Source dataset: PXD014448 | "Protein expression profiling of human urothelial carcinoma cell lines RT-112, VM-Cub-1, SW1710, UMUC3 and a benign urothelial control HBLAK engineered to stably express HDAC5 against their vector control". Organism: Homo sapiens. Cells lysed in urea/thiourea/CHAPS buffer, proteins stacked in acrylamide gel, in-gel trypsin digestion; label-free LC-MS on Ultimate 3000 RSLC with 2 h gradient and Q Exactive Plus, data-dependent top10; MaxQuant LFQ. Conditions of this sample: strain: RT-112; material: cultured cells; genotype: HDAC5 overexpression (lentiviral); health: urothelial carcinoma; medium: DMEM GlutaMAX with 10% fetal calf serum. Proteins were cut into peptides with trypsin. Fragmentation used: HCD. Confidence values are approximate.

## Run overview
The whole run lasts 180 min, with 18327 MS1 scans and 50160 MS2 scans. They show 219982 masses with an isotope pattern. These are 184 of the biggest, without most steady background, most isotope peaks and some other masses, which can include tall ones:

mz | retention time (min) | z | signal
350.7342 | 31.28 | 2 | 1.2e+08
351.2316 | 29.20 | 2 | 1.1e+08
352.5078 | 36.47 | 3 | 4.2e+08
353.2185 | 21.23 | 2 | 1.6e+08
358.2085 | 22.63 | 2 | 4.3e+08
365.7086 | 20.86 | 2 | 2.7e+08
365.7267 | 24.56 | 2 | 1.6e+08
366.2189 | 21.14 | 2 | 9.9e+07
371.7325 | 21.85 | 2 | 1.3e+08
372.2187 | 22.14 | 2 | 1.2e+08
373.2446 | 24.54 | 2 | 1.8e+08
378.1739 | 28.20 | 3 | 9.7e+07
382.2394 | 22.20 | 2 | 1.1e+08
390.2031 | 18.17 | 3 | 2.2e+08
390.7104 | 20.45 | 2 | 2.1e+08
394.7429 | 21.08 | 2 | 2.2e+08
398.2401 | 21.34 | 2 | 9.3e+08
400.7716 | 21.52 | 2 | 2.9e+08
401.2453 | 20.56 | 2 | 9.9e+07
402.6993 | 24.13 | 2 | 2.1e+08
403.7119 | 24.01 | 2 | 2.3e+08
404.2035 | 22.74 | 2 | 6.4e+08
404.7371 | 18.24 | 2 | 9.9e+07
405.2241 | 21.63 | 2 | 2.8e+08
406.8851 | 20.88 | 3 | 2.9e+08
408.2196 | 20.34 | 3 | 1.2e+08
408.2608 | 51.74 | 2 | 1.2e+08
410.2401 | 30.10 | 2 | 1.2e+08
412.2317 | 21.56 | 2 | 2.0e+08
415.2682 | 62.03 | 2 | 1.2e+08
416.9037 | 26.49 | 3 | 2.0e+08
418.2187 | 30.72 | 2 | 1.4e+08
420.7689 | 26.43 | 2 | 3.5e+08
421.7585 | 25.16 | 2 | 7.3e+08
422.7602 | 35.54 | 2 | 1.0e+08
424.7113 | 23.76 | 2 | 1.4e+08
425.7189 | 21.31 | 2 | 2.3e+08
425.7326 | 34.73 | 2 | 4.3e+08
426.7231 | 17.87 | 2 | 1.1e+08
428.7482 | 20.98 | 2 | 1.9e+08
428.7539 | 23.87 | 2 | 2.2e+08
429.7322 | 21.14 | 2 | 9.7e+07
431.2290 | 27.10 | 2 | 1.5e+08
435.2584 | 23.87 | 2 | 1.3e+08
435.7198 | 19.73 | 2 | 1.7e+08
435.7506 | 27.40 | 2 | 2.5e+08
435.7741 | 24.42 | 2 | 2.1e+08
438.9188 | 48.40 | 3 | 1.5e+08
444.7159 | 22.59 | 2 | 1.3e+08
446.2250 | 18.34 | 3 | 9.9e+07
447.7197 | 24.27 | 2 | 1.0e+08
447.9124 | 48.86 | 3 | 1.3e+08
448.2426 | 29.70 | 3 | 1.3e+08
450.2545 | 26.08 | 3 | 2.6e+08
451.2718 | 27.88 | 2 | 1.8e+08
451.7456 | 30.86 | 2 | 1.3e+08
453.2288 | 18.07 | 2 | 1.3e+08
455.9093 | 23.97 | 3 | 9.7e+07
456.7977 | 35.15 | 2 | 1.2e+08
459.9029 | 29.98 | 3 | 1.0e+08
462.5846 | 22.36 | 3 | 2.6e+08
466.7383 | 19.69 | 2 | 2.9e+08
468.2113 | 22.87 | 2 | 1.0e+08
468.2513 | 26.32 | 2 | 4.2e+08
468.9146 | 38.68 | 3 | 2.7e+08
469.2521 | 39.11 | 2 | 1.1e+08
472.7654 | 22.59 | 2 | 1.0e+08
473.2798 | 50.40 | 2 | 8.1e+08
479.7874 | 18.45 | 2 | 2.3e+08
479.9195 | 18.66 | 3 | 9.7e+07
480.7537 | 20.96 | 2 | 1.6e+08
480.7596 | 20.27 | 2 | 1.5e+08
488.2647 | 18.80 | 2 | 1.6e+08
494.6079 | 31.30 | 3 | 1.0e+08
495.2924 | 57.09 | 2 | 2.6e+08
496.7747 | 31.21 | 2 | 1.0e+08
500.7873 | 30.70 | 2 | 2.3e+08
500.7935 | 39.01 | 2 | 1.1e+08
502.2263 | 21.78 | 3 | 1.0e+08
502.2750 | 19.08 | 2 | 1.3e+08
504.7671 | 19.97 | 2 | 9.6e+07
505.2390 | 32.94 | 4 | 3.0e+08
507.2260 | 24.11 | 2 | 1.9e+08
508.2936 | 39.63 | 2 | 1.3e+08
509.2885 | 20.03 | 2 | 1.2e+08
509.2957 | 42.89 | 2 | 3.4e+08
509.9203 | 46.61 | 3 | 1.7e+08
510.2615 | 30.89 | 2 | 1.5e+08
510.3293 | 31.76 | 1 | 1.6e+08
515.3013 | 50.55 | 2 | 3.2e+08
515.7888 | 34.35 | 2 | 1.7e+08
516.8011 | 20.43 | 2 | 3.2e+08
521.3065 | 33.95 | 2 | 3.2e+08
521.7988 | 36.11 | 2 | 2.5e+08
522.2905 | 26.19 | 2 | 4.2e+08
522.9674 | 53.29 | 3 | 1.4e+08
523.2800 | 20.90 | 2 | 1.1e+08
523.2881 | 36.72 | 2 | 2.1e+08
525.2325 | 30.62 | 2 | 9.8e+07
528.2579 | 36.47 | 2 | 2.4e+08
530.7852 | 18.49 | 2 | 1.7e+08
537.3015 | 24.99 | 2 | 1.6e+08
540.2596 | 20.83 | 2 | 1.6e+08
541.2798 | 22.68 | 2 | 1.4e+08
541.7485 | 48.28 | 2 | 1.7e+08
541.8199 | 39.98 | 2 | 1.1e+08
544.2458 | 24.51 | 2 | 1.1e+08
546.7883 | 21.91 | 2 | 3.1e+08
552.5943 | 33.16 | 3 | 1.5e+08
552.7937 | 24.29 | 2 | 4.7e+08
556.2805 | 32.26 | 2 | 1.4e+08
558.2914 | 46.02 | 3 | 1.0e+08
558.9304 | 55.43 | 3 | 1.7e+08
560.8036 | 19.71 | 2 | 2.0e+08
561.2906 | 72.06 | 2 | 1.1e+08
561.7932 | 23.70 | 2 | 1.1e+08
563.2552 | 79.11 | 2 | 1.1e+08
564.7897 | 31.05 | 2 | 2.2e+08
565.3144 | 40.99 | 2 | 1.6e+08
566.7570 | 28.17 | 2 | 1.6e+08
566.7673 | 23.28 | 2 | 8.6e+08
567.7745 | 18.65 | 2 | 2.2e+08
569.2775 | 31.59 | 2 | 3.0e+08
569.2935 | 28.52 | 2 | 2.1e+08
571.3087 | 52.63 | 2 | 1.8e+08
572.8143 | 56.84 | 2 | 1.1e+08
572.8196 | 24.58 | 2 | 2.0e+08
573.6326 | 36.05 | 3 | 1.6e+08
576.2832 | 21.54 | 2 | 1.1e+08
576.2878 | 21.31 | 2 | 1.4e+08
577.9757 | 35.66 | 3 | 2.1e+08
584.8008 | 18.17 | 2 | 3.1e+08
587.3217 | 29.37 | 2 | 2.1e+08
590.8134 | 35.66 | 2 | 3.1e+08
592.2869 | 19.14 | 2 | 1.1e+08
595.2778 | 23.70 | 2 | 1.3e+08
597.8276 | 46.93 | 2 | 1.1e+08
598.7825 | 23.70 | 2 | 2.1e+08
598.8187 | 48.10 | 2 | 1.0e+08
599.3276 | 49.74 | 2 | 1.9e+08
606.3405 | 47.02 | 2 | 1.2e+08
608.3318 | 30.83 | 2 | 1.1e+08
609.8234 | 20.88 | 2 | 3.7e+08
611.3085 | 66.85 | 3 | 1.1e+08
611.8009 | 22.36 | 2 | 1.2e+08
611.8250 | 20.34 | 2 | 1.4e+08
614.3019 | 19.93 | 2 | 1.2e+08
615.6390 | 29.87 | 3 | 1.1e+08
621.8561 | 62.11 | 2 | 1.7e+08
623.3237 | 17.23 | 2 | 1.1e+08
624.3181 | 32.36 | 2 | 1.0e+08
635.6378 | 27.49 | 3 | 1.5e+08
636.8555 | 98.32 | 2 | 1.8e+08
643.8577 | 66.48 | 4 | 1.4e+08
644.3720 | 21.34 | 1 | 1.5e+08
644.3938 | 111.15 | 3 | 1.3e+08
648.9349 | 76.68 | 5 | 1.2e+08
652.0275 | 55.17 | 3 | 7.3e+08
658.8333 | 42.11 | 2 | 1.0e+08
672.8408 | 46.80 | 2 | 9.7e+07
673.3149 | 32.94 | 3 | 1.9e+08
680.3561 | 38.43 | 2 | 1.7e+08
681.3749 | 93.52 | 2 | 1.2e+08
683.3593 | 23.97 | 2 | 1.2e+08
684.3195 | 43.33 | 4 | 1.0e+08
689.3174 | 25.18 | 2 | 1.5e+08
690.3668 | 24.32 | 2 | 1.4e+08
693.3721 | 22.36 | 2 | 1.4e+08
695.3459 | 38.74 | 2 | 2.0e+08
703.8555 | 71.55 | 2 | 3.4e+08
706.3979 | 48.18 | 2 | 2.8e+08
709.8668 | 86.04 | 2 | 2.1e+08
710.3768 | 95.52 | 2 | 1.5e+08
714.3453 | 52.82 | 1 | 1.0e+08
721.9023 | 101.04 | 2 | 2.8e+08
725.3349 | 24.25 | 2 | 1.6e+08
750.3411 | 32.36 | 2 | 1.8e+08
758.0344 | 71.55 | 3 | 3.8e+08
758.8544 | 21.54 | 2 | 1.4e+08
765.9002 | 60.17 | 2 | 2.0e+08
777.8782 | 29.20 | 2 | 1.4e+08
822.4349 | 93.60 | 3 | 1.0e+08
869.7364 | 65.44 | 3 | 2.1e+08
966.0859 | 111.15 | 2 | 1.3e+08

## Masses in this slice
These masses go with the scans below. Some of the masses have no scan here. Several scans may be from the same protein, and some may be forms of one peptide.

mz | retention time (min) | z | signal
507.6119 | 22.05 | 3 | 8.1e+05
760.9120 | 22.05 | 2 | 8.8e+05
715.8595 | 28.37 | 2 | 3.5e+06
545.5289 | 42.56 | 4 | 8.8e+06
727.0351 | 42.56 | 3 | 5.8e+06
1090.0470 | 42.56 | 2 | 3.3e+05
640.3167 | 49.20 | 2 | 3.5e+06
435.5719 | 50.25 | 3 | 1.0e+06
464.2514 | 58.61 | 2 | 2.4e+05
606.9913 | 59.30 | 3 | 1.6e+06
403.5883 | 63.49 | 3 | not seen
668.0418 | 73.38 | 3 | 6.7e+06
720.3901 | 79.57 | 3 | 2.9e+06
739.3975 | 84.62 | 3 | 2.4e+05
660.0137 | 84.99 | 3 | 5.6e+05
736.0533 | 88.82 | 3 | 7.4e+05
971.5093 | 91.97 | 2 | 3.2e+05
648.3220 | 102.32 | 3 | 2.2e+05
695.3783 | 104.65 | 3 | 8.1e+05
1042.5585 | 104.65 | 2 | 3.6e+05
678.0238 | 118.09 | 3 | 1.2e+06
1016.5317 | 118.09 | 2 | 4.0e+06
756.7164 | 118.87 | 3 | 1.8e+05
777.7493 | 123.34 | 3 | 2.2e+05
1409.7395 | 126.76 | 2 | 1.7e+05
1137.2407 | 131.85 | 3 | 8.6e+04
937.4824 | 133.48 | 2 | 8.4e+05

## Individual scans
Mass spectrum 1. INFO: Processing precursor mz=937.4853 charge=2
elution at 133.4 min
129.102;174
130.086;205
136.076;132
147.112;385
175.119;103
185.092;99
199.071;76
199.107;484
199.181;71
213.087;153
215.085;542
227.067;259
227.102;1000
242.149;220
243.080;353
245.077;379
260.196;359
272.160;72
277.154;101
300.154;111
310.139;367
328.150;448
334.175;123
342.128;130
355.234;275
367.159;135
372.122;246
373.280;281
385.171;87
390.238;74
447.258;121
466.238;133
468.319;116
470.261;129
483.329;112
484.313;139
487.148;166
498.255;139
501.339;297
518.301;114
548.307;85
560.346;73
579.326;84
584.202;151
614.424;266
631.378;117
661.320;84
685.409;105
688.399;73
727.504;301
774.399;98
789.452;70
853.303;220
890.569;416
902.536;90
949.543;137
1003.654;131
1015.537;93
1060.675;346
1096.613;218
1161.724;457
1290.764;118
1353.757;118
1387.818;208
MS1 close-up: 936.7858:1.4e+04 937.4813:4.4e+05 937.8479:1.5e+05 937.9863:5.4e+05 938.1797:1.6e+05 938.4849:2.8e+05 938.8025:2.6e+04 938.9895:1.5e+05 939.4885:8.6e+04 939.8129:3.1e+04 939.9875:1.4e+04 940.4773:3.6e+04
Possible peptides:
1. C[Pyro-carbamidomethyl]VEDPETGLYLLQIIK, 75%
2. something else, 25%
Protein: Epiplakin (EPPK1, P58107), if the peptide is right
Peak labels:
- y1-H2O, 129.102
- y1-NH3, 130.086
- Imm-Y, 136.076
- y1, 147.112
- DP-CO internal, 185.092
- PE-CO internal, 199.107
- DP internal, 213.087
- a2, 215.085
- ED-H2O internal, 227.067
- PE internal, 227.102
- LQ internal, 242.149
- b2, 243.080
- ED internal, 245.077
- y2, 260.196
- TGL internal, 272.160
- LY internal, 277.154
- PET-H2O internal, 310.139
- PET internal, 328.150
- GLY internal, 334.175
- EDP internal, 342.128
- LLQ internal, 355.234
- b3, 372.122
- y3, 373.280
- PETG internal, 385.171
- LYL internal, 390.238
- GLYL internal, 447.258
- LLQI internal, 468.319
- y4-H2O, 483.329
- y4-NH3, 484.313
- b4, 487.148
- PETGL internal, 498.255
- y4, 501.339
- b5, 584.202
- y5, 614.424
- PETGLY internal, 661.320
- y12-H2O²⁺, 685.409
- y6, 727.504
- b8-H2O, 853.303
- y7, 890.569
- y8, 1003.654
- y9, 1060.675
- y10, 1161.724
- y11, 1290.764
- y12, 1387.818

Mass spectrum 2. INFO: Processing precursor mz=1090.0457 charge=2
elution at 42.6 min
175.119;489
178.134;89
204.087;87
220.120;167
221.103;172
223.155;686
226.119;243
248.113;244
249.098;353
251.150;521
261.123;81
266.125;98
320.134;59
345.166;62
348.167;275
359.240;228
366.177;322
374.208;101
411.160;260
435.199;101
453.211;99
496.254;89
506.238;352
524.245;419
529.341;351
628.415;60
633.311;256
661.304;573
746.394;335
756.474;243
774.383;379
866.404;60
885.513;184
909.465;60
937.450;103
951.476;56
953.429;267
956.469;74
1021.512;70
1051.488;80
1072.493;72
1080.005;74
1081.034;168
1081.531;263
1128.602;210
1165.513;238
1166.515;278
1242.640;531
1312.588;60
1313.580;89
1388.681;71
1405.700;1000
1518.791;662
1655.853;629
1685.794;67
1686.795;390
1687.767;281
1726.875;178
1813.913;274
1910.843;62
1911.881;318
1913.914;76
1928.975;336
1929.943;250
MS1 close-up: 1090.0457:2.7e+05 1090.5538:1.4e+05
Possible peptides:
1. HIDSAHLYNNEEQVGLAIR, 99%
Protein: Aldo-keto reductase family 1 member C1 (AKR1C1, Q04828) (or a close relative)
Peak labels:
- y1, 175.119
- a2, 223.155
- b2, 251.150
- b3-H2O, 348.167
- y3, 359.240
- b3, 366.177
- DSAH internal, 411.160
- b4-H2O, 435.199
- b4, 453.211
- b5-H2O, 506.238
- b5, 524.245
- y5, 529.341
- y6, 628.415
- a6, 633.311
- b6, 661.304
- a7, 746.394
- y7, 756.474
- b7, 774.383
- y8, 885.513
- b8, 937.450
- y17-NH3²⁺, 956.469
- y18²⁺, 1021.512
- b9, 1051.488
- p-H2O²⁺, 1081.034
- p-NH3²⁺, 1081.531
- y10, 1128.602
- y11, 1242.640
- y12-NH3, 1388.681
- y12, 1405.700
- y13, 1518.791
- y14, 1655.853
- y15, 1726.875
- y16, 1813.913
- y17, 1928.975

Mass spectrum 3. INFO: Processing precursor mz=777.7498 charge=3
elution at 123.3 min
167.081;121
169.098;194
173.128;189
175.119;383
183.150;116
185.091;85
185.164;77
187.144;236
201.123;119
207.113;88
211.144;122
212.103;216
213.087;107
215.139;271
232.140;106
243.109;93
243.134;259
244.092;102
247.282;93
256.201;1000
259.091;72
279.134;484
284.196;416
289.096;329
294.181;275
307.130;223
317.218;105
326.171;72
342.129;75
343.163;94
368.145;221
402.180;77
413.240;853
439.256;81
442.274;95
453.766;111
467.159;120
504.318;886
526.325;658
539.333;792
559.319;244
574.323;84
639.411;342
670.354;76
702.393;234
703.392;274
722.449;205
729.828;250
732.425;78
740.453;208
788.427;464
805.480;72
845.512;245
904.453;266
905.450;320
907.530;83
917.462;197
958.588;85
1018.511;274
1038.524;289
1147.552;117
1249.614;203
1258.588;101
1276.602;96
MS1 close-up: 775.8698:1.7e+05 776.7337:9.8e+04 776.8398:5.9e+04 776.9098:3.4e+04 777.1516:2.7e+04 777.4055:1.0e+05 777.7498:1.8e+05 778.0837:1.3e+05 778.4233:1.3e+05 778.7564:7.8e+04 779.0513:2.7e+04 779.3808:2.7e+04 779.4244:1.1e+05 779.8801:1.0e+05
Possible peptides:
1. [Carbamidomethyl]-LLEIITTTIEETETQNQGIK, 75%
2. something else, 25%
Protein: Epiplakin (EPPK1, P58107), if the peptide is right
Peak labels:
- a2, 256.201
- b2, 284.196
- y3, 317.218
- b3, 413.240
- b4, 526.325
- y5, 559.319
- b5, 639.411
- y6-NH3, 670.354
- b6-H2O, 722.449
- b6, 740.453
- y7, 788.427
- y8, 917.462
- y9, 1018.511
- y10, 1147.552
- y11-H2O, 1258.588
- y11, 1276.602

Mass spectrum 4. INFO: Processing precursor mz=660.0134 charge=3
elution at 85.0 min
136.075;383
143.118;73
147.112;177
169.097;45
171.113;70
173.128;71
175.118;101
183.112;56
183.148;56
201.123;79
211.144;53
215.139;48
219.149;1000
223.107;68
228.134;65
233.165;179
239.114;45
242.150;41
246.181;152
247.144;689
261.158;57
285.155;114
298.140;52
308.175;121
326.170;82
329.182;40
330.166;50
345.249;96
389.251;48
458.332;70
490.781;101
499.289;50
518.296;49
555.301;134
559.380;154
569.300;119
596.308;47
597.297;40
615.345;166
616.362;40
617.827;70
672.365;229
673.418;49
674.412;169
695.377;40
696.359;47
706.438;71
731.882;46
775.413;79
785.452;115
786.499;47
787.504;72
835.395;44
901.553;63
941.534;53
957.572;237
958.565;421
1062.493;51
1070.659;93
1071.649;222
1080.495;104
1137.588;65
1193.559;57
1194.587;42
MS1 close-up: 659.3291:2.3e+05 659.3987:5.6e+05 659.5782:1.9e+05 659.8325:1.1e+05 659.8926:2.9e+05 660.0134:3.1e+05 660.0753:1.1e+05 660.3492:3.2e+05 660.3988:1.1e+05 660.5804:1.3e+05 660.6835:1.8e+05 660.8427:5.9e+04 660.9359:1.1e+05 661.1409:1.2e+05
Possible peptides:
1. [Gln->pyro-Glu]-QVSASELHTSGILGPETLR, 99%
Protein: Epiplakin (EPPK1, P58107)
Peak labels:
- y1, 175.118
- a2, 183.112
- b3, 298.140
- y5²⁺, 308.175
- y3, 389.251
- y4, 518.296
- b12²⁺, 597.297
- y5, 615.345
- y6, 672.365
- y7, 785.452
- b8, 835.395
- b11-H2O, 1062.493
- b11, 1080.495
Another precursor seems to contribute: VFIGNLNTLVVK [z=2] - y1 147.112, y2 246.181, b2 247.144, y3 345.249, y4 458.332, y5 559.380, y9 957.572, y10 1070.659

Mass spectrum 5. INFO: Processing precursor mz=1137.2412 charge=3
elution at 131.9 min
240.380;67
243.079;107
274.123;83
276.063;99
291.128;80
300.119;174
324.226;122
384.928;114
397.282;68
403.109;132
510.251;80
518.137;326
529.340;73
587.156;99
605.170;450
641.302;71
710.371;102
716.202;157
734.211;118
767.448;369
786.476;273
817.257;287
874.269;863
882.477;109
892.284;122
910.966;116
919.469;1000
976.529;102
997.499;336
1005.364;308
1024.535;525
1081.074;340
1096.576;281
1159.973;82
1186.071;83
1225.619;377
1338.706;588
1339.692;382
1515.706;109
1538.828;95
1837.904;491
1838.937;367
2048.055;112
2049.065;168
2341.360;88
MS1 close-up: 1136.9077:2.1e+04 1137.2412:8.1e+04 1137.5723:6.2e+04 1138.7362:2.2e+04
Possible peptides:
1. C[Carbamidomethyl]VC[Carbamidomethyl]DSETGLLLLPLPSDTVLEVDDHTAVALR isolated at M+1, 90%
Protein: Epiplakin (EPPK1, P58107)
Peak labels:
- C[Carbamidomethyl]D internal, 276.063
- PSD internal, 300.119
- LLP internal, 324.226
- GLLL internal, 397.282
- PLPSD internal, 510.251
- y5, 529.340
- y13-H2O²⁺, 710.371
- y7, 767.448
- y8, 882.477
- y17-NH3²⁺, 910.966
- y17²⁺, 919.469
- y9, 997.499
- y19²⁺, 1024.535
- y20²⁺, 1081.074
- y10, 1096.576
- y11, 1225.619
- y12, 1338.706
- y14, 1538.828
- y17, 1837.904
- y19, 2048.055
- y19 M+1, 2049.065

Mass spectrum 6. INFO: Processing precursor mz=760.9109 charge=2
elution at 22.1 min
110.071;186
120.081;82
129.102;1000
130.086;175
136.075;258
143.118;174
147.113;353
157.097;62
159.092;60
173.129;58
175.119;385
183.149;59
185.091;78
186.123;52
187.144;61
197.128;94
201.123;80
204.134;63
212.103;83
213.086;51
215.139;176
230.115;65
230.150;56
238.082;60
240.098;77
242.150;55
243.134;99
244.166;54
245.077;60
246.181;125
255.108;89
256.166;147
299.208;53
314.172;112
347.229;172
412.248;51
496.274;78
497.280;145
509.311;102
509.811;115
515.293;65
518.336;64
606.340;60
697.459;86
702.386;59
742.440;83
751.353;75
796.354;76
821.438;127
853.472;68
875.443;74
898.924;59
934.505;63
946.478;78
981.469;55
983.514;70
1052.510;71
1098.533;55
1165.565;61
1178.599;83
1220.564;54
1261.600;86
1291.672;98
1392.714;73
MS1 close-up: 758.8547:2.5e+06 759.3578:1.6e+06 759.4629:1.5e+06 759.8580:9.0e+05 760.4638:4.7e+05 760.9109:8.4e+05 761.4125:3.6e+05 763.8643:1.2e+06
Possible peptides:
1. KTLDELSQGTTTVK, 99%
Protein: Epiplakin (EPPK1, P58107)
Peak labels:
- y1-H2O, 129.102
- y1-NH3, 130.086
- y1, 147.113
- b2, 230.150
- y2, 246.181
- y3, 347.229
- y6, 606.340
- y8, 821.438
- y11, 1178.599
- y12, 1291.672
- y13, 1392.714

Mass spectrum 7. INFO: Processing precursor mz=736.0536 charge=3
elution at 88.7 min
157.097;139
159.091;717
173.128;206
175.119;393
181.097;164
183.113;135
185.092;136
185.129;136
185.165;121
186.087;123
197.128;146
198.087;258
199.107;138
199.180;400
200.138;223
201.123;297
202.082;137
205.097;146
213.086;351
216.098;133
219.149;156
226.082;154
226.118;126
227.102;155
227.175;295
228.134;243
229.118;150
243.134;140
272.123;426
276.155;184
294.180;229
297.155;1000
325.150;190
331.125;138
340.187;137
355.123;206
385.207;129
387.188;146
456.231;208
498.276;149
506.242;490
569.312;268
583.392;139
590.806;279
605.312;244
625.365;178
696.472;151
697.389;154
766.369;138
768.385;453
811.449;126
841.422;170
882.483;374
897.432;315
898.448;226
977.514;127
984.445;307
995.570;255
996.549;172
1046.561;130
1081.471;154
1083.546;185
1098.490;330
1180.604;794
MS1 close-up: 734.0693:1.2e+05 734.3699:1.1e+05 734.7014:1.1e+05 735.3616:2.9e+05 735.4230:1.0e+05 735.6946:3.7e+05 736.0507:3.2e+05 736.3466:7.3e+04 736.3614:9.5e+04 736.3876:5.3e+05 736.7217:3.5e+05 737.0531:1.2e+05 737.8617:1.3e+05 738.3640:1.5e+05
Possible peptides:
1. GQKPTLWALLNSEYVTEEK, 99%
Protein: Epiplakin (EPPK1, P58107)
Peak labels:
- Imm-W, 159.091
- b2, 186.087
- y2, 276.155
- b3-NH3, 297.155
- NSE internal, 331.125
- y3-H2O, 387.188
- y4, 506.242
- y5, 605.312
- b6, 625.365
- y6, 768.385
- b7, 811.449
- b8, 882.483
- y7, 897.432
- y15²⁺, 898.448
- y8, 984.445
- b9, 995.570
- y9-NH3, 1081.471
- y9, 1098.490

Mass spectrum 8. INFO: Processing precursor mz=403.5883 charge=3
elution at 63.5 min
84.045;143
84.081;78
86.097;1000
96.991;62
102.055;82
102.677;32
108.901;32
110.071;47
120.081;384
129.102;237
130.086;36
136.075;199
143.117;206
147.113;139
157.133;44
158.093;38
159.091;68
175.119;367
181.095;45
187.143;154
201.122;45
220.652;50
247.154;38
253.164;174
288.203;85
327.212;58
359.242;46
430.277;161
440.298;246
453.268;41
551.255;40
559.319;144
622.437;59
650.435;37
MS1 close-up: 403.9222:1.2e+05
Possible peptides:
1. [Carbamidomethyl]-LRLPLEAALR, 70%
2. something else, 30%
Protein: Epiplakin (EPPK1, P58107), if the peptide is right
Peak labels:
- Imm-E-H2O, 84.045
- Imm-L/I, 86.097
- Imm-E, 102.055
- a1, 143.117
- y1-NH3, 158.093
- y1, 175.119
- b3²⁺, 220.652
- y2, 288.203
- b2, 327.212
- y3, 359.242
- y4, 430.277
- b3, 440.298
- LPLE internal, 453.268
- y5, 559.319
- a5, 622.437
- b5, 650.435

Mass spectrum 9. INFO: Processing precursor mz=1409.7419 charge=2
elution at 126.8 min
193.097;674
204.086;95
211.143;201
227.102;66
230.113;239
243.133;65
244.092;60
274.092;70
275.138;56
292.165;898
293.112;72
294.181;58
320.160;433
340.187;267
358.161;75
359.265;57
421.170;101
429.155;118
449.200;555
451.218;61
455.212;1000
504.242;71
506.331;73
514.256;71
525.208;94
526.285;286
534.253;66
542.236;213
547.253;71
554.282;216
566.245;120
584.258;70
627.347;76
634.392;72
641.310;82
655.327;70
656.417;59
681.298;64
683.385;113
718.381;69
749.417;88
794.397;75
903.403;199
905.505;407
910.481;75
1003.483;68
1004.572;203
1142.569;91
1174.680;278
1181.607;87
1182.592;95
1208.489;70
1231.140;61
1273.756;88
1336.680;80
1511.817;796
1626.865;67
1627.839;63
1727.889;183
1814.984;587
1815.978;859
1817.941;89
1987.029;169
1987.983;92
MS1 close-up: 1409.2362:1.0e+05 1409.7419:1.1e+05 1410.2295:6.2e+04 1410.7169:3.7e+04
Possible peptides:
1. YEQLLALC[Carbamidomethyl]VTDPETGLAFLPLSGGPR isolated at M+1, 75%
2. something else, 25%
Protein: Epiplakin (EPPK1, P58107), if the peptide is right
Peak labels:
- b2, 293.112
- b3, 421.170
- b4, 534.253
- y7, 683.385
- b6, 718.381
- y15, 1511.817
- y16, 1626.865
- y17, 1727.889

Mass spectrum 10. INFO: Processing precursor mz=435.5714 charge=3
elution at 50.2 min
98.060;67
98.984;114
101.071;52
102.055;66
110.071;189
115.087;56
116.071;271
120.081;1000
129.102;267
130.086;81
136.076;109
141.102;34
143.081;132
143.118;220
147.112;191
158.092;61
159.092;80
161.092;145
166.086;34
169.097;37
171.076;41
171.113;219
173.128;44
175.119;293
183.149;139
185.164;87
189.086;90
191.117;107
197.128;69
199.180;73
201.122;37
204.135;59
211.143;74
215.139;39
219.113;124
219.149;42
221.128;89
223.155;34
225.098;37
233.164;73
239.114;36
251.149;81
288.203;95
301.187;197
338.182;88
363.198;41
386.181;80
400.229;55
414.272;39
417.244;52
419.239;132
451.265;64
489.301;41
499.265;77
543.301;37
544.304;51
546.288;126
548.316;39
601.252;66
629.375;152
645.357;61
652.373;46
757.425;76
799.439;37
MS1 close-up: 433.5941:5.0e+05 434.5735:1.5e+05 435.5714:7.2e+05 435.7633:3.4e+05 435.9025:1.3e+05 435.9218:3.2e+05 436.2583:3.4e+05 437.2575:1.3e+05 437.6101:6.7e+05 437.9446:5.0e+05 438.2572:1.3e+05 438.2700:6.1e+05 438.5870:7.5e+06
Possible peptides:
1. STFAVFTHLPGK, 99%
Protein: Exocyst complex component 6B (EXOC6B, Q9Y2D4)
Peak labels:
- Imm-H, 110.071
- Imm-F, 120.081
- y1-H2O, 129.102
- y1-NH3, 130.086
- y1, 147.112
- a2, 161.092
- b2-H2O, 171.076
- b2, 189.086
- y2, 204.135
- y3, 301.187
- FTH internal, 386.181
- y7²⁺, 400.229
- y4, 414.272
- FTHL internal, 499.265
- y6, 652.373
- y7, 799.439
Another precursor seems to contribute: ISHLPLVEELR [z=3] - y1 175.119, b2 201.122, y2 288.203, b3 338.182, y3 417.244, b4 451.265, y4 546.288, b5 548.316, y5 645.357

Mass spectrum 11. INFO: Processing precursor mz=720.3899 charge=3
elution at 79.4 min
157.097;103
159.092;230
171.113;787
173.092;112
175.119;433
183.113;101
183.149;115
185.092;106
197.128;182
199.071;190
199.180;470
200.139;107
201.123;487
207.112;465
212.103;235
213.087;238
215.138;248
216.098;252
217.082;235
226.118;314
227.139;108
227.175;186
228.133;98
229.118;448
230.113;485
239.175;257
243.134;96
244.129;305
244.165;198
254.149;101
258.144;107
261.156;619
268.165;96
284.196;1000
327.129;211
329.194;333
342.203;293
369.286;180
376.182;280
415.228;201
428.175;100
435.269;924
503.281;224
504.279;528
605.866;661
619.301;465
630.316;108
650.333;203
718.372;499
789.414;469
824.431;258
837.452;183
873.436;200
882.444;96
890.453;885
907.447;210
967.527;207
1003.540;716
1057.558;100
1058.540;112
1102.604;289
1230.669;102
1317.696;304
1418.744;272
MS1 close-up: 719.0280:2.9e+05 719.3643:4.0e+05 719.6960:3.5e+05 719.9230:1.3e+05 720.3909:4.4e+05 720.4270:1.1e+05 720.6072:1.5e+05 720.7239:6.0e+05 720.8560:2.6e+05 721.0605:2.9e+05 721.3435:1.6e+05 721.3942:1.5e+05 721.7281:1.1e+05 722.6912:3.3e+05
Possible peptides:
1. LGLLDTQTSQVLTAVDKDNK, 99%
Protein: Epiplakin (EPPK1, P58107)
Peak labels:
- b2, 171.113
- TA internal, 173.092
- LT-H2O internal, 197.128
- DT-H2O internal, 199.071
- LL-CO internal, 199.180
- QV-CO internal, 200.139
- LD-CO internal, 201.123
- TQ-H2O internal, 212.103
- LT internal, 215.138
- SQ internal, 216.098
- DT internal, 217.082
- LL internal, 227.175
- QV internal, 228.133
- LD internal, 229.118
- TQ internal, 230.113
- y2-NH3, 244.129
- y2, 261.156
- b3, 284.196
- LLD internal, 342.203
- y3, 376.182
- y4, 504.279
- y5, 619.301
- y6, 718.372
- y7, 789.414
- y15²⁺, 824.431
- y8-NH3, 873.436
- y8, 890.453
- y9, 1003.540
- b10, 1057.558
- y10, 1102.604
- y11, 1230.669
- y12, 1317.696
- y13, 1418.744

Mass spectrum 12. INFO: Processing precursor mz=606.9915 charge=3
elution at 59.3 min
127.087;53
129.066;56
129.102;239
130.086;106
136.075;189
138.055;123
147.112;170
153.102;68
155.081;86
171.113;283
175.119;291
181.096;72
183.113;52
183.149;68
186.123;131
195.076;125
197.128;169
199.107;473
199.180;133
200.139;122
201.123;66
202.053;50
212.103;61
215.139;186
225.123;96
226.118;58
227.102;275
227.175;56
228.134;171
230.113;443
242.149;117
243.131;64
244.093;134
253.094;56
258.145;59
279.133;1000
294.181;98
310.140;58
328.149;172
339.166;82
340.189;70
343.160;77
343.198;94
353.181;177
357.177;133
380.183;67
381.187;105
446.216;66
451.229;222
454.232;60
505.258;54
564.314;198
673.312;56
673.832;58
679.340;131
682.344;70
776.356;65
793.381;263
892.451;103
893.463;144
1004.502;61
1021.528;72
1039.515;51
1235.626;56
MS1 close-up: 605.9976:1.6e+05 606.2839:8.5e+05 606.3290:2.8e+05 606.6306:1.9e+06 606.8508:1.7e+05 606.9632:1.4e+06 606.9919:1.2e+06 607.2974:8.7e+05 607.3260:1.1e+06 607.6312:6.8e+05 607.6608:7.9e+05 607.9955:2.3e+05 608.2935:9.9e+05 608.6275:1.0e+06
Possible peptides:
1. TQLLQDVQDENKLFK, 99%
Protein: Kinectin (KTN1, Q86UP2)
Peak labels:
- y1-H2O, 129.102
- y1-NH3, 130.086
- y1, 147.112
- b2-H2O, 212.103
- b2, 230.113
- y2, 294.181
- b3, 343.198
- y11-NH3²⁺, 673.832
- y11²⁺, 682.344
- y7, 893.463
- y8-NH3, 1004.502
- y8, 1021.528
- y10, 1235.626

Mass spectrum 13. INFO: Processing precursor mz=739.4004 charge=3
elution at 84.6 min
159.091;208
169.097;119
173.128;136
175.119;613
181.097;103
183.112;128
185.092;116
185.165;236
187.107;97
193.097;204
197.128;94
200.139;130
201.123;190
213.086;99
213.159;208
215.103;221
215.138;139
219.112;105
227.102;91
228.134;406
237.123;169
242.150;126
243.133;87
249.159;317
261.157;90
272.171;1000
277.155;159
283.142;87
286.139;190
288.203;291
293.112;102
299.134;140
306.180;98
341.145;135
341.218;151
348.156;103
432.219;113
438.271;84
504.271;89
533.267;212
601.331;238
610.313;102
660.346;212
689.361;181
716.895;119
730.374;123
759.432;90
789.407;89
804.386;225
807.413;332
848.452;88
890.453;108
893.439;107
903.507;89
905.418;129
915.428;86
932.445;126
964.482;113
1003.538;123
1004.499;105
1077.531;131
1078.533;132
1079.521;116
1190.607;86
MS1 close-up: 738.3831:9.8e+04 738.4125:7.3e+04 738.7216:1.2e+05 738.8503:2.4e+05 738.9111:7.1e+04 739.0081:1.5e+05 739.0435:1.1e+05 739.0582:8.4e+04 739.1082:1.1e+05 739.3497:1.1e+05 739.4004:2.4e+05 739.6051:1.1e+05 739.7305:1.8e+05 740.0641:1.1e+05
Possible peptides:
1. [Carbamidomethyl]-LGLLDTQTSQVLTAVDKDNK, 40%
2. something else, 60%
Protein: Epiplakin (EPPK1, P58107), if the peptide is right
Peak labels:
- a2, 200.139
- b2, 228.134
- y2, 261.157
- b3, 341.218
- y4, 504.271
- y7, 789.407
- y8, 890.453
- y9, 1003.538

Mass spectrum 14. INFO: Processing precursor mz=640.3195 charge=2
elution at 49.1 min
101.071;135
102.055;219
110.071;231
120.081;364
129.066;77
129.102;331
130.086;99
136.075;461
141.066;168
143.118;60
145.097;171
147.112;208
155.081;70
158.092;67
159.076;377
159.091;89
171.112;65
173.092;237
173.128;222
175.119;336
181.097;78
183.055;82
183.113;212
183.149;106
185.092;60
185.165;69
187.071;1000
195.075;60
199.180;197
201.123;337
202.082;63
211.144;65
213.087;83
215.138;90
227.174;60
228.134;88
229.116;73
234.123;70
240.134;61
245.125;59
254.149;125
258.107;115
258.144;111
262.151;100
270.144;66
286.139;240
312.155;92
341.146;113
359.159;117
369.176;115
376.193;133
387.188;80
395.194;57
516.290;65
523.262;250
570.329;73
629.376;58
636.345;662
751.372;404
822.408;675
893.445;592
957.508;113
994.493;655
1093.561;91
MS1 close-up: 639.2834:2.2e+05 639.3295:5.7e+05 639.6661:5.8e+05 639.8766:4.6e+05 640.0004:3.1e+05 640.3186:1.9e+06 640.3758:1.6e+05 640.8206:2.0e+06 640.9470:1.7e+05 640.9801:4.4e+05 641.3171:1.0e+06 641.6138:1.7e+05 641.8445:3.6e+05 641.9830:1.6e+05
Possible peptides:
1. GEVTAADLFNSR, 99%
Protein: Epiplakin (EPPK1, P58107)
Peak labels:
- Imm-E, 102.055
- Imm-F, 120.081
- TA-CO internal, 145.097
- TA-H2O internal, 155.081
- y1-NH3, 158.092
- a2, 159.076
- TA internal, 173.092
- VT-CO internal, 173.128
- y1, 175.119
- VT-H2O internal, 183.113
- b2, 187.071
- VT internal, 201.123
- NS internal, 202.082
- EV internal, 229.116
- y2-NH3, 245.125
- AAD internal, 258.107
- a3, 258.144
- y2, 262.151
- b3, 286.139
- b4-H2O, 369.176
- y3, 376.193
- b4, 387.188
- y4, 523.262
- y5, 636.345
- y6, 751.372
- y7, 822.408
- y8, 893.445
- y9, 994.493
- y10, 1093.561

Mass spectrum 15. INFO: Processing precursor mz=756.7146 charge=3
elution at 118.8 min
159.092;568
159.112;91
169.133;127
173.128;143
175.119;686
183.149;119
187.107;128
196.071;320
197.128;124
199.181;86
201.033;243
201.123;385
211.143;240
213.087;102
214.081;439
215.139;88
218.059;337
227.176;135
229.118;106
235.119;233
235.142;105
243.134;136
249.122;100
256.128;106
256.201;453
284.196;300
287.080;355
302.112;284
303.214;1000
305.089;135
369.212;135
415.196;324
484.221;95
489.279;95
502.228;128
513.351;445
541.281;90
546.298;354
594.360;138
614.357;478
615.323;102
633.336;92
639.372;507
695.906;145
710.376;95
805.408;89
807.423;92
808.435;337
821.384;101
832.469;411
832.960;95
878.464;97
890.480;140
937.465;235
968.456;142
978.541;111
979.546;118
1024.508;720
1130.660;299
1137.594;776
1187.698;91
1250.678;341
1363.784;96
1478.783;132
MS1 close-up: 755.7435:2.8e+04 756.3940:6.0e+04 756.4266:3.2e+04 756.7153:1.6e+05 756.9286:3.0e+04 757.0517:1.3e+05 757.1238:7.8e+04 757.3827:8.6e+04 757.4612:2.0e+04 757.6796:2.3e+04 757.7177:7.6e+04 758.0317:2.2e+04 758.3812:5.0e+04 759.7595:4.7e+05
Possible peptides:
1. GC[Carbamidomethyl]SVSLWDLLLSEYVGADKR, 99%
Protein: Epiplakin (EPPK1, P58107)
Peak labels:
- Imm-W, 159.092
- SV-CO internal, 159.112
- SL-CO internal, 173.128
- y1, 175.119
- SV internal, 187.107
- LL-CO internal, 199.181
- SL internal, 201.123
- b2, 218.059
- LL internal, 227.176
- DL internal, 229.118
- b3-H2O, 287.080
- WD internal, 302.112
- y2, 303.214
- b3, 305.089
- LWD internal, 415.196
- y4, 489.279
- SLWD internal, 502.228
- y5, 546.298
- y7, 808.435
- y8, 937.465
- y9, 1024.508
- y10, 1137.594
- y11, 1250.678
- y12, 1363.784
- y13, 1478.783

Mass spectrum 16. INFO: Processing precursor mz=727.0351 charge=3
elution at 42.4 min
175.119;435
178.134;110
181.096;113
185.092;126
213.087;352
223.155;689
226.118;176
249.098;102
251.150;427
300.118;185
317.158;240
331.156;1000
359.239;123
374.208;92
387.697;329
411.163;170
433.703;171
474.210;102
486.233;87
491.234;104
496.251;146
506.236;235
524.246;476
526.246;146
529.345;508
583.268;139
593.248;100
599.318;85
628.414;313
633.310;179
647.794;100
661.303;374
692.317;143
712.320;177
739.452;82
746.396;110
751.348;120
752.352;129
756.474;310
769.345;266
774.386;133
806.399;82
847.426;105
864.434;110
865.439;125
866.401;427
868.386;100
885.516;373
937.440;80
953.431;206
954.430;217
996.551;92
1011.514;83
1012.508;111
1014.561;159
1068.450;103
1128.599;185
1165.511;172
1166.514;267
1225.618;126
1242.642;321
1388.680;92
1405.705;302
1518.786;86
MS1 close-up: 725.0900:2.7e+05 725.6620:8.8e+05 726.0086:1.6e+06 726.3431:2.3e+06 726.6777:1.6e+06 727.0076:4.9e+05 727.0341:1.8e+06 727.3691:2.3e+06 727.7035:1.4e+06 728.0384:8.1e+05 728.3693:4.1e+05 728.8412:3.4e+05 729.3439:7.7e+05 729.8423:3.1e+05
Same neutral mass as scan 2, in a different charge state and at about the same time. Recurring here: that scan's y5, y6, y7, y8, y10, y11, y12 and y13.
Possible peptides:
1. HIDSAHLYNNEEQVGLAIR, 99%
Protein: Aldo-keto reductase family 1 member C1 (AKR1C1, Q04828) (or a close relative)
Peak labels:
- y1, 175.119
- a2, 223.155
- b2, 251.150
- b6²⁺, 331.156
- y3, 359.239
- b7²⁺, 387.697
- DSAH internal, 411.163
- a5, 496.251
- b5-H2O, 506.236
- b5, 524.246
- b9²⁺, 526.246
- y5, 529.345
- b10²⁺, 583.268
- y6, 628.414
- a6, 633.310
- b11²⁺, 647.794
- b6, 661.303
- b12²⁺, 712.320
- y7-NH3, 739.452
- a7, 746.396
- y7, 756.474
- b7, 774.386
- y8, 885.516
- y9-H2O, 996.551
- y18-H2O²⁺, 1012.508
- y9, 1014.561
- y10, 1128.599
- y11-NH3, 1225.618
- y11, 1242.642
- y12-NH3, 1388.680
- y12, 1405.705
- y13, 1518.786

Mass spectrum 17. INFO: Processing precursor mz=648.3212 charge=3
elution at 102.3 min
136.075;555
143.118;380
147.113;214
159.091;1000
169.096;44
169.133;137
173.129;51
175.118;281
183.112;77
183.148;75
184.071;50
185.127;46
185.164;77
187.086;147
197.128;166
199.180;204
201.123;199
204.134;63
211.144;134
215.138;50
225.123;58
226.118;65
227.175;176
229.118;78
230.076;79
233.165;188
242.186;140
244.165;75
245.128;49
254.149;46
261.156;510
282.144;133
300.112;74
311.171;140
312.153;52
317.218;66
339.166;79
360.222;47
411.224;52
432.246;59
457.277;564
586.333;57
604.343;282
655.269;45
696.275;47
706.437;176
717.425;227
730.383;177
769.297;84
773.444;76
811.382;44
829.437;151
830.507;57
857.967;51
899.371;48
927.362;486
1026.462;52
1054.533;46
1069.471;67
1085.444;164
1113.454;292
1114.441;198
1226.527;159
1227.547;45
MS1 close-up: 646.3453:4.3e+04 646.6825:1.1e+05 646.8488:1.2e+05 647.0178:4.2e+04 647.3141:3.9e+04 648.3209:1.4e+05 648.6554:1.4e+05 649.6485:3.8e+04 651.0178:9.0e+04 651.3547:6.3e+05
Possible peptides:
1. C[Pyro-carbamidomethyl]RPQEDTGWLLFPVNK, 75%
2. something else, 25%
Protein: Epiplakin (EPPK1, P58107), if the peptide is right
Peak labels:
- y1, 147.113
- Imm-W, 159.091
- PV-CO internal, 169.133
- PV internal, 197.128
- LL-CO internal, 199.180
- PQ internal, 226.118
- LL internal, 227.175
- FP internal, 245.128
- y2, 261.156
- b2, 300.112
- PVN internal, 311.171
- y3, 360.222
- y4, 457.277
- y5, 604.343
- y6, 717.425
- b6, 769.297
- y7, 830.507
- a8, 899.371
- b8, 927.362
- a9, 1085.444
- b9, 1113.454
- b10, 1226.527

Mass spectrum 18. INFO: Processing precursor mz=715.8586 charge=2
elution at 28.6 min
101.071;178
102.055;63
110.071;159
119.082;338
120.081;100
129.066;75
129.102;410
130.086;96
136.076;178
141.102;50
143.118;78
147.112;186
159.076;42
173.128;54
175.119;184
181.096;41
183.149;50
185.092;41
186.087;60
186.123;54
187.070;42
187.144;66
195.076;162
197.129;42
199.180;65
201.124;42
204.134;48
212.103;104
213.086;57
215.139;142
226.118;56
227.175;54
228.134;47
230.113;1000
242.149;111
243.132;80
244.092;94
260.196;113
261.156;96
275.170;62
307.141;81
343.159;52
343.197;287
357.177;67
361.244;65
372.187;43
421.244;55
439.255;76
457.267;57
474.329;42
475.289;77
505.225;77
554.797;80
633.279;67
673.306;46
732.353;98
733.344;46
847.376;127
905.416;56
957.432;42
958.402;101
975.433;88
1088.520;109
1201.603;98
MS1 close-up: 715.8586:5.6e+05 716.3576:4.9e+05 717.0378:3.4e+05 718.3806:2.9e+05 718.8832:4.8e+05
Compared with scan 12, this peptide measures about 388.25 Da lighter. Recurring here: scan 12's b2, b3 and y1. Shifted by that mass: that scan's y7 to 505.225 (y4 here), y8 to 633.279 (y5 here), y10 to 847.376 (y7 here).
Possible peptides:
1. TQLLQDVQDENK, 99%
Protein: Kinectin (KTN1, Q86UP2)
Peak labels:
- Imm-Q, 101.071
- Imm-E, 102.055
- y1-H2O, 129.102
- y1-NH3, 130.086
- y1, 147.112
- LL-CO internal, 199.180
- b2-H2O, 212.103
- b2-NH3, 213.086
- LL internal, 227.175
- VQ internal, 228.134
- b2, 230.113
- QL internal, 242.149
- QD internal, 244.092
- y2, 261.156
- QDV internal, 343.159
- b3, 343.197
- LQD internal, 357.177
- y3-H2O, 372.187
- b4-NH3, 439.255
- y4, 505.225
- y5, 633.279
- y6, 732.353
- y7, 847.376
- y8-H2O, 957.432
- y8-NH3, 958.402
- y8, 975.433
- y9, 1088.520
- y10, 1201.603

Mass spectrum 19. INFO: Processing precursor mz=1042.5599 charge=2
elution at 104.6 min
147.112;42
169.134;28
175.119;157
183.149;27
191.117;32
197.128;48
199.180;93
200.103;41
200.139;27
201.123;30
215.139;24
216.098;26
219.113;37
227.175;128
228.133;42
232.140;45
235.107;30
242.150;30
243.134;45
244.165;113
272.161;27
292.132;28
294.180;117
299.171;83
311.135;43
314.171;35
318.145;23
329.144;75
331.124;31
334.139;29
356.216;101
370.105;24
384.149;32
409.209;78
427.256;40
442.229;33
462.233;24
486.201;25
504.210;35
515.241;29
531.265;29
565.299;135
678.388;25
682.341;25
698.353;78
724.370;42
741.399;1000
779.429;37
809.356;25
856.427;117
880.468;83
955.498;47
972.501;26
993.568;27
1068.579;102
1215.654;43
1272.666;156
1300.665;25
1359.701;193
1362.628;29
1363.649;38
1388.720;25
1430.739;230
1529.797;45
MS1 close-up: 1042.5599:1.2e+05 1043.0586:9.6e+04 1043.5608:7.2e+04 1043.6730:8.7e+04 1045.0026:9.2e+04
Possible peptides:
1. LLEAQVASGFLVDPLNNQR, 99%
Protein: Epiplakin (EPPK1, P58107)
Peak labels:
- y1, 175.119
- a2, 199.180
- AQ internal, 200.103
- QV-CO internal, 200.139
- LE-CO internal, 215.139
- ASG internal, 216.098
- b2, 227.175
- QV internal, 228.133
- LE internal, 243.134
- AQV internal, 299.171
- EAQ-H2O internal, 311.135
- LEA internal, 314.171
- EAQ internal, 329.144
- b3, 356.216
- b4, 427.256
- LEAQ internal, 442.229
- y4, 531.265
- y6-NH3, 724.370
- y6, 741.399
- y7, 856.427
- y8, 955.498
- y9, 1068.579
- y10, 1215.654
- y11, 1272.666
- y12, 1359.701
- y13, 1430.739
- y14, 1529.797
Another precursor seems to contribute: FADNTFSGSYITTIGVDFK [z=2] - y1 147.112, b2 219.113, y2 294.180, b3 334.139, y3 409.209, y5 565.299, y7 779.429

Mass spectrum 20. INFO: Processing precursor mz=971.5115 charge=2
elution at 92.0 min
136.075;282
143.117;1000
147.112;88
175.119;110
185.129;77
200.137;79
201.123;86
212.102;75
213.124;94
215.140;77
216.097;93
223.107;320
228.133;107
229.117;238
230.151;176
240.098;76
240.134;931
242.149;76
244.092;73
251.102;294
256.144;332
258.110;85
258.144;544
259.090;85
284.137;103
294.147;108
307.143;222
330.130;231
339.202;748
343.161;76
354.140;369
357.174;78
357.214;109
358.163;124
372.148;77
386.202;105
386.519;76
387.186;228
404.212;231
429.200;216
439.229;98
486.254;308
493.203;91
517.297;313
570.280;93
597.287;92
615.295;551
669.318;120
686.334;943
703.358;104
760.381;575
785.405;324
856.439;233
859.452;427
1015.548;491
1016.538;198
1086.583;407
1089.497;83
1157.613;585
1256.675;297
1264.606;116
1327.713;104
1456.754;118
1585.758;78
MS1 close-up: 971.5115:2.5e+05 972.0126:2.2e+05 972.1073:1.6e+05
Possible peptides:
1. [Carbamidomethyl]-LSVEEAVAAGVVGGEIQEK, 70%
2. something else, 30%
Protein: Epiplakin (EPPK1, P58107), if the peptide is right
Peak labels:
- a1, 143.117
- y1, 147.112
- VE-CO internal, 201.123
- AGV internal, 228.133
- VE internal, 229.117
- a2, 230.151
- QE-H2O internal, 240.098
- b2-H2O, 240.134
- IQ internal, 242.149
- GGE internal, 244.092
- QE internal, 258.110
- b2, 258.144
- EE internal, 259.090
- EEA internal, 330.130
- b3-H2O, 339.202
- VGGE internal, 343.161
- GGEI internal, 357.174
- b3, 357.214
- y3-H2O, 386.202
- y3-NH3, 387.186
- y3, 404.212
- VEEA internal, 429.200
- b4, 486.254
- y4, 517.297
- b5-H2O, 597.287
- b5, 615.295
- b6, 686.334
- y6, 703.358
- y7, 760.381
- b7, 785.405
- b8, 856.439
- y8, 859.452
- y10, 1015.548
- y11, 1086.583
- y12, 1157.613
- y13, 1256.675
- y14, 1327.713
- y15, 1456.754

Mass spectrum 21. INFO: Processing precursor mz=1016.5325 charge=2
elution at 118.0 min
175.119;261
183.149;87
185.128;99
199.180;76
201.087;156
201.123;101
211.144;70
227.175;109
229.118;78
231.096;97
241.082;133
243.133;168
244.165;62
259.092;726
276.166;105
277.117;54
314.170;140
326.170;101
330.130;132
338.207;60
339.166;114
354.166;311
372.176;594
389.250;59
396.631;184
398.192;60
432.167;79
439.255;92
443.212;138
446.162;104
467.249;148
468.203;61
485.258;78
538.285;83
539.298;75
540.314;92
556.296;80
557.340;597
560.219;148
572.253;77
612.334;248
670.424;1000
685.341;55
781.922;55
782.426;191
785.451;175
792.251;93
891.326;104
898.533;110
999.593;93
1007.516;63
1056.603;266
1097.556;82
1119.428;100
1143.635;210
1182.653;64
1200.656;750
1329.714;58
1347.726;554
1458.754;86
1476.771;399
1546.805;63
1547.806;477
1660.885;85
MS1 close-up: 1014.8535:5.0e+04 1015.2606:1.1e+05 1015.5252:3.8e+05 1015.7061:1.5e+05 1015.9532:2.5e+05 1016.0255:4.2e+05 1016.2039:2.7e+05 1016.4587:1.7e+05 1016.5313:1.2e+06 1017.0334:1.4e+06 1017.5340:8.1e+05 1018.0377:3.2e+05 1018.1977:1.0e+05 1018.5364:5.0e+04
Possible peptides:
1. EELLAEFGSGTLDLPALTR, 99%
Protein: Epiplakin (EPPK1, P58107)
Peak labels:
- y1, 175.119
- LP-CO internal, 183.149
- LA internal, 185.128
- LL-CO internal, 199.180
- AE internal, 201.087
- LD-CO internal, 201.123
- LP internal, 211.144
- LL internal, 227.175
- LD internal, 229.118
- a2, 231.096
- b2-H2O, 241.082
- EL internal, 243.133
- b2, 259.092
- y2, 276.166
- EF internal, 277.117
- LAE internal, 314.170
- DLP internal, 326.170
- b3-H2O, 354.166
- b3, 372.176
- y3, 389.250
- LDLP internal, 439.255
- b4-H2O, 467.249
- b4, 485.258
- b5-H2O, 538.285
- y5-NH3, 540.314
- b5, 556.296
- y5, 557.340
- y6, 670.424
- b6, 685.341
- y7, 785.451
- y8, 898.533
- y10, 1056.603
- y11, 1143.635
- y12-H2O, 1182.653
- y12, 1200.656
- y13-H2O, 1329.714
- y13, 1347.726
- y14-H2O, 1458.754
- y14, 1476.771
- y15, 1547.806
- y16, 1660.885

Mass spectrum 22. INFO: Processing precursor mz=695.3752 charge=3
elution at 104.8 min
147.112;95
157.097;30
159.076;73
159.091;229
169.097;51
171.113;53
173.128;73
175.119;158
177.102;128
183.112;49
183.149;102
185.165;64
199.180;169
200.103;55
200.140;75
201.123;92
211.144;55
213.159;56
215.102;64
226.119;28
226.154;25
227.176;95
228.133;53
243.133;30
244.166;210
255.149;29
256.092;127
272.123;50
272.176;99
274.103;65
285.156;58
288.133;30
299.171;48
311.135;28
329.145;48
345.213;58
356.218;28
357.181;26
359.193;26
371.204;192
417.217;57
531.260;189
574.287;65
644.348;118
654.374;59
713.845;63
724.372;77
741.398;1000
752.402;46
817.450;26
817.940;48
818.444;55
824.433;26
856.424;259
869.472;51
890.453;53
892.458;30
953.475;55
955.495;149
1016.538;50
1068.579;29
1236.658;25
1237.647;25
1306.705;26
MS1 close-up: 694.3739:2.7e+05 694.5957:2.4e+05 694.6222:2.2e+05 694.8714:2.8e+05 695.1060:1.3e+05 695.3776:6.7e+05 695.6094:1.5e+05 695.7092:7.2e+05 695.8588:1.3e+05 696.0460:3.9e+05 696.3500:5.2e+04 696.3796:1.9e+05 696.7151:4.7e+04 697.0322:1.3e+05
The same neutral mass as scan 19, in a different charge state and at about the same time. The peaks in common include that scan's b2, b3, y1, y4, y6, y7, y8 and y9.
Possible peptides:
1. LLEAQVASGFLVDPLNNQR, 99%
Protein: Epiplakin (EPPK1, P58107)
Peak labels:
- AS internal, 159.076
- VA internal, 171.113
- y1, 175.119
- PL-CO internal, 183.149
- LV-CO internal, 185.165
- a2, 199.180
- AQ internal, 200.103
- QV-CO internal, 200.140
- PL internal, 211.144
- LV internal, 213.159
- VD internal, 215.102
- b2, 227.176
- QV internal, 228.133
- LE internal, 243.133
- AQV internal, 299.171
- EAQ-H2O internal, 311.135
- EAQ internal, 329.145
- b3, 356.218
- y6²⁺, 371.204
- y3, 417.217
- y4, 531.260
- y5, 644.348
- b6, 654.374
- y6-NH3, 724.372
- y6, 741.398
- y7, 856.424
- b9, 869.472
- y8, 955.495
- b10, 1016.538
- y9, 1068.579

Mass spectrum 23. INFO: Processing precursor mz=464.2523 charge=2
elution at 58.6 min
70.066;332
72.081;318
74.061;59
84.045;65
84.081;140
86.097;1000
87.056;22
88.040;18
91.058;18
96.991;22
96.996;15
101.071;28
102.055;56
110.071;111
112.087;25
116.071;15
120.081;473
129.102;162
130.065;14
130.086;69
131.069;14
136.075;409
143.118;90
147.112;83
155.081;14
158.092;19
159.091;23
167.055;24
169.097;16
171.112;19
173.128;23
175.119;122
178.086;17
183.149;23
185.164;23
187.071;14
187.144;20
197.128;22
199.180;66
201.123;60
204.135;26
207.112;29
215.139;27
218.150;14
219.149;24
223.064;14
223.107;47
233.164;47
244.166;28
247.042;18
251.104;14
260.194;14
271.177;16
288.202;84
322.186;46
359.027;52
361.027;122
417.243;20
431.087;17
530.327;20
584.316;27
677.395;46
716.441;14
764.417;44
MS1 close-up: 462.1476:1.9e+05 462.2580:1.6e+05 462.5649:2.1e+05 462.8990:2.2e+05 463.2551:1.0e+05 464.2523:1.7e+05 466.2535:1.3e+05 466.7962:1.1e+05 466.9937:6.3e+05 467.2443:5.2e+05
Possible peptides:
1. YSFLELR, 99%
Protein: EF-hand calcium-binding domain-containing protein 14 (EFCAB14, O75071)
Peak labels:
- Imm-E-H2O, 84.045
- Imm-L/I, 86.097
- Imm-E, 102.055
- Imm-R-NH3, 112.087
- Imm-F, 120.081
- Imm-Y, 136.075
- y1-NH3, 158.092
- y1, 175.119
- a2, 223.107
- b2, 251.104
- y2-NH3, 271.177
- y2, 288.202
- y3, 417.243
- y4, 530.327
- y5, 677.395

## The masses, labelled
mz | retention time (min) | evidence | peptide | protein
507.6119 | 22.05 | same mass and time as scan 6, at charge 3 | KTLDELSQGTTTVK | EPPK1
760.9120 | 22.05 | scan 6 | KTLDELSQGTTTVK | EPPK1
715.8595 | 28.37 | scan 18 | TQLLQDVQDENK | KTN1
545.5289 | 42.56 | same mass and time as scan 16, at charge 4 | HIDSAHLYNNEEQVGLAIR | AKR1C1 (or a close relative)
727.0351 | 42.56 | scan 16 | HIDSAHLYNNEEQVGLAIR | AKR1C1 (or a close relative)
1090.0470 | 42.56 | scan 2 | HIDSAHLYNNEEQVGLAIR | AKR1C1 (or a close relative)
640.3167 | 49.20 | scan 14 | GEVTAADLFNSR | EPPK1
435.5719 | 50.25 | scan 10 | STFAVFTHLPGK | EXOC6B
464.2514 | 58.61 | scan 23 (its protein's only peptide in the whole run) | YSFLELR | EFCAB14 (rests on one peptide)
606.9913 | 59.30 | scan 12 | TQLLQDVQDENKLFK | KTN1
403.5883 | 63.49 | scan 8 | [Carbamidomethyl]-LRLPLEAALR (uncertain) | EPPK1, if the peptide is right
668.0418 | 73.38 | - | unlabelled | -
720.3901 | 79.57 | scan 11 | LGLLDTQTSQVLTAVDKDNK | EPPK1
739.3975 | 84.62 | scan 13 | [Carbamidomethyl]-LGLLDTQTSQVLTAVDKDNK (only a guess) | EPPK1, if the peptide is right
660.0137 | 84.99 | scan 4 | [Gln->pyro-Glu]-QVSASELHTSGILGPETLR | EPPK1
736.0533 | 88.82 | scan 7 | GQKPTLWALLNSEYVTEEK | EPPK1
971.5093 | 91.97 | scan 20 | [Carbamidomethyl]-LSVEEAVAAGVVGGEIQEK (uncertain) | EPPK1, if the peptide is right
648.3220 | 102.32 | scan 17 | C[Pyro-carbamidomethyl]RPQEDTGWLLFPVNK (uncertain) | EPPK1, if the peptide is right
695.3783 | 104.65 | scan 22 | LLEAQVASGFLVDPLNNQR | EPPK1
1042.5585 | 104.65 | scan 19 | LLEAQVASGFLVDPLNNQR | EPPK1
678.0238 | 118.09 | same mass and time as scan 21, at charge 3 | EELLAEFGSGTLDLPALTR | EPPK1
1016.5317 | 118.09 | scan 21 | EELLAEFGSGTLDLPALTR | EPPK1
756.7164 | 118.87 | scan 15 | GC[Carbamidomethyl]SVSLWDLLLSEYVGADKR | EPPK1
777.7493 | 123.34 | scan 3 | [Carbamidomethyl]-LLEIITTTIEETETQNQGIK (uncertain) | EPPK1, if the peptide is right
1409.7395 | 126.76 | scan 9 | YEQLLALC[Carbamidomethyl]VTDPETGLAFLPLSGGPR isolated at M+1 (uncertain) | EPPK1, if the peptide is right
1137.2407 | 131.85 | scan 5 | C[Carbamidomethyl]VC[Carbamidomethyl]DSETGLLLLPLPSDTVLEVDDHTAVALR isolated at M+1 | EPPK1
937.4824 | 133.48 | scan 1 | C[Pyro-carbamidomethyl]VEDPETGLYLLQIIK (uncertain) | EPPK1, if the peptide is right

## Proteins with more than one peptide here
- Scans 4, 5, 6, 7, 11, 14, 15, 19, 21 and 22: 9 peptides of Epiplakin (EPPK1, P58107). These scans cover residues 1279-1297, 1382-1401, 1421-1451, 1464-1483, 1542-1555, 1852-1863, 2117-2135, 2551-2569 and 2716-2734 of its 5088 residues. Scans 1, 3, 8, 9, 13, 17 and 20 may belong here too.
- Scans 12 and 18: 2 peptides of Kinectin (KTN1, Q86UP2). These scans cover residues 960-974 of its 1357 residues.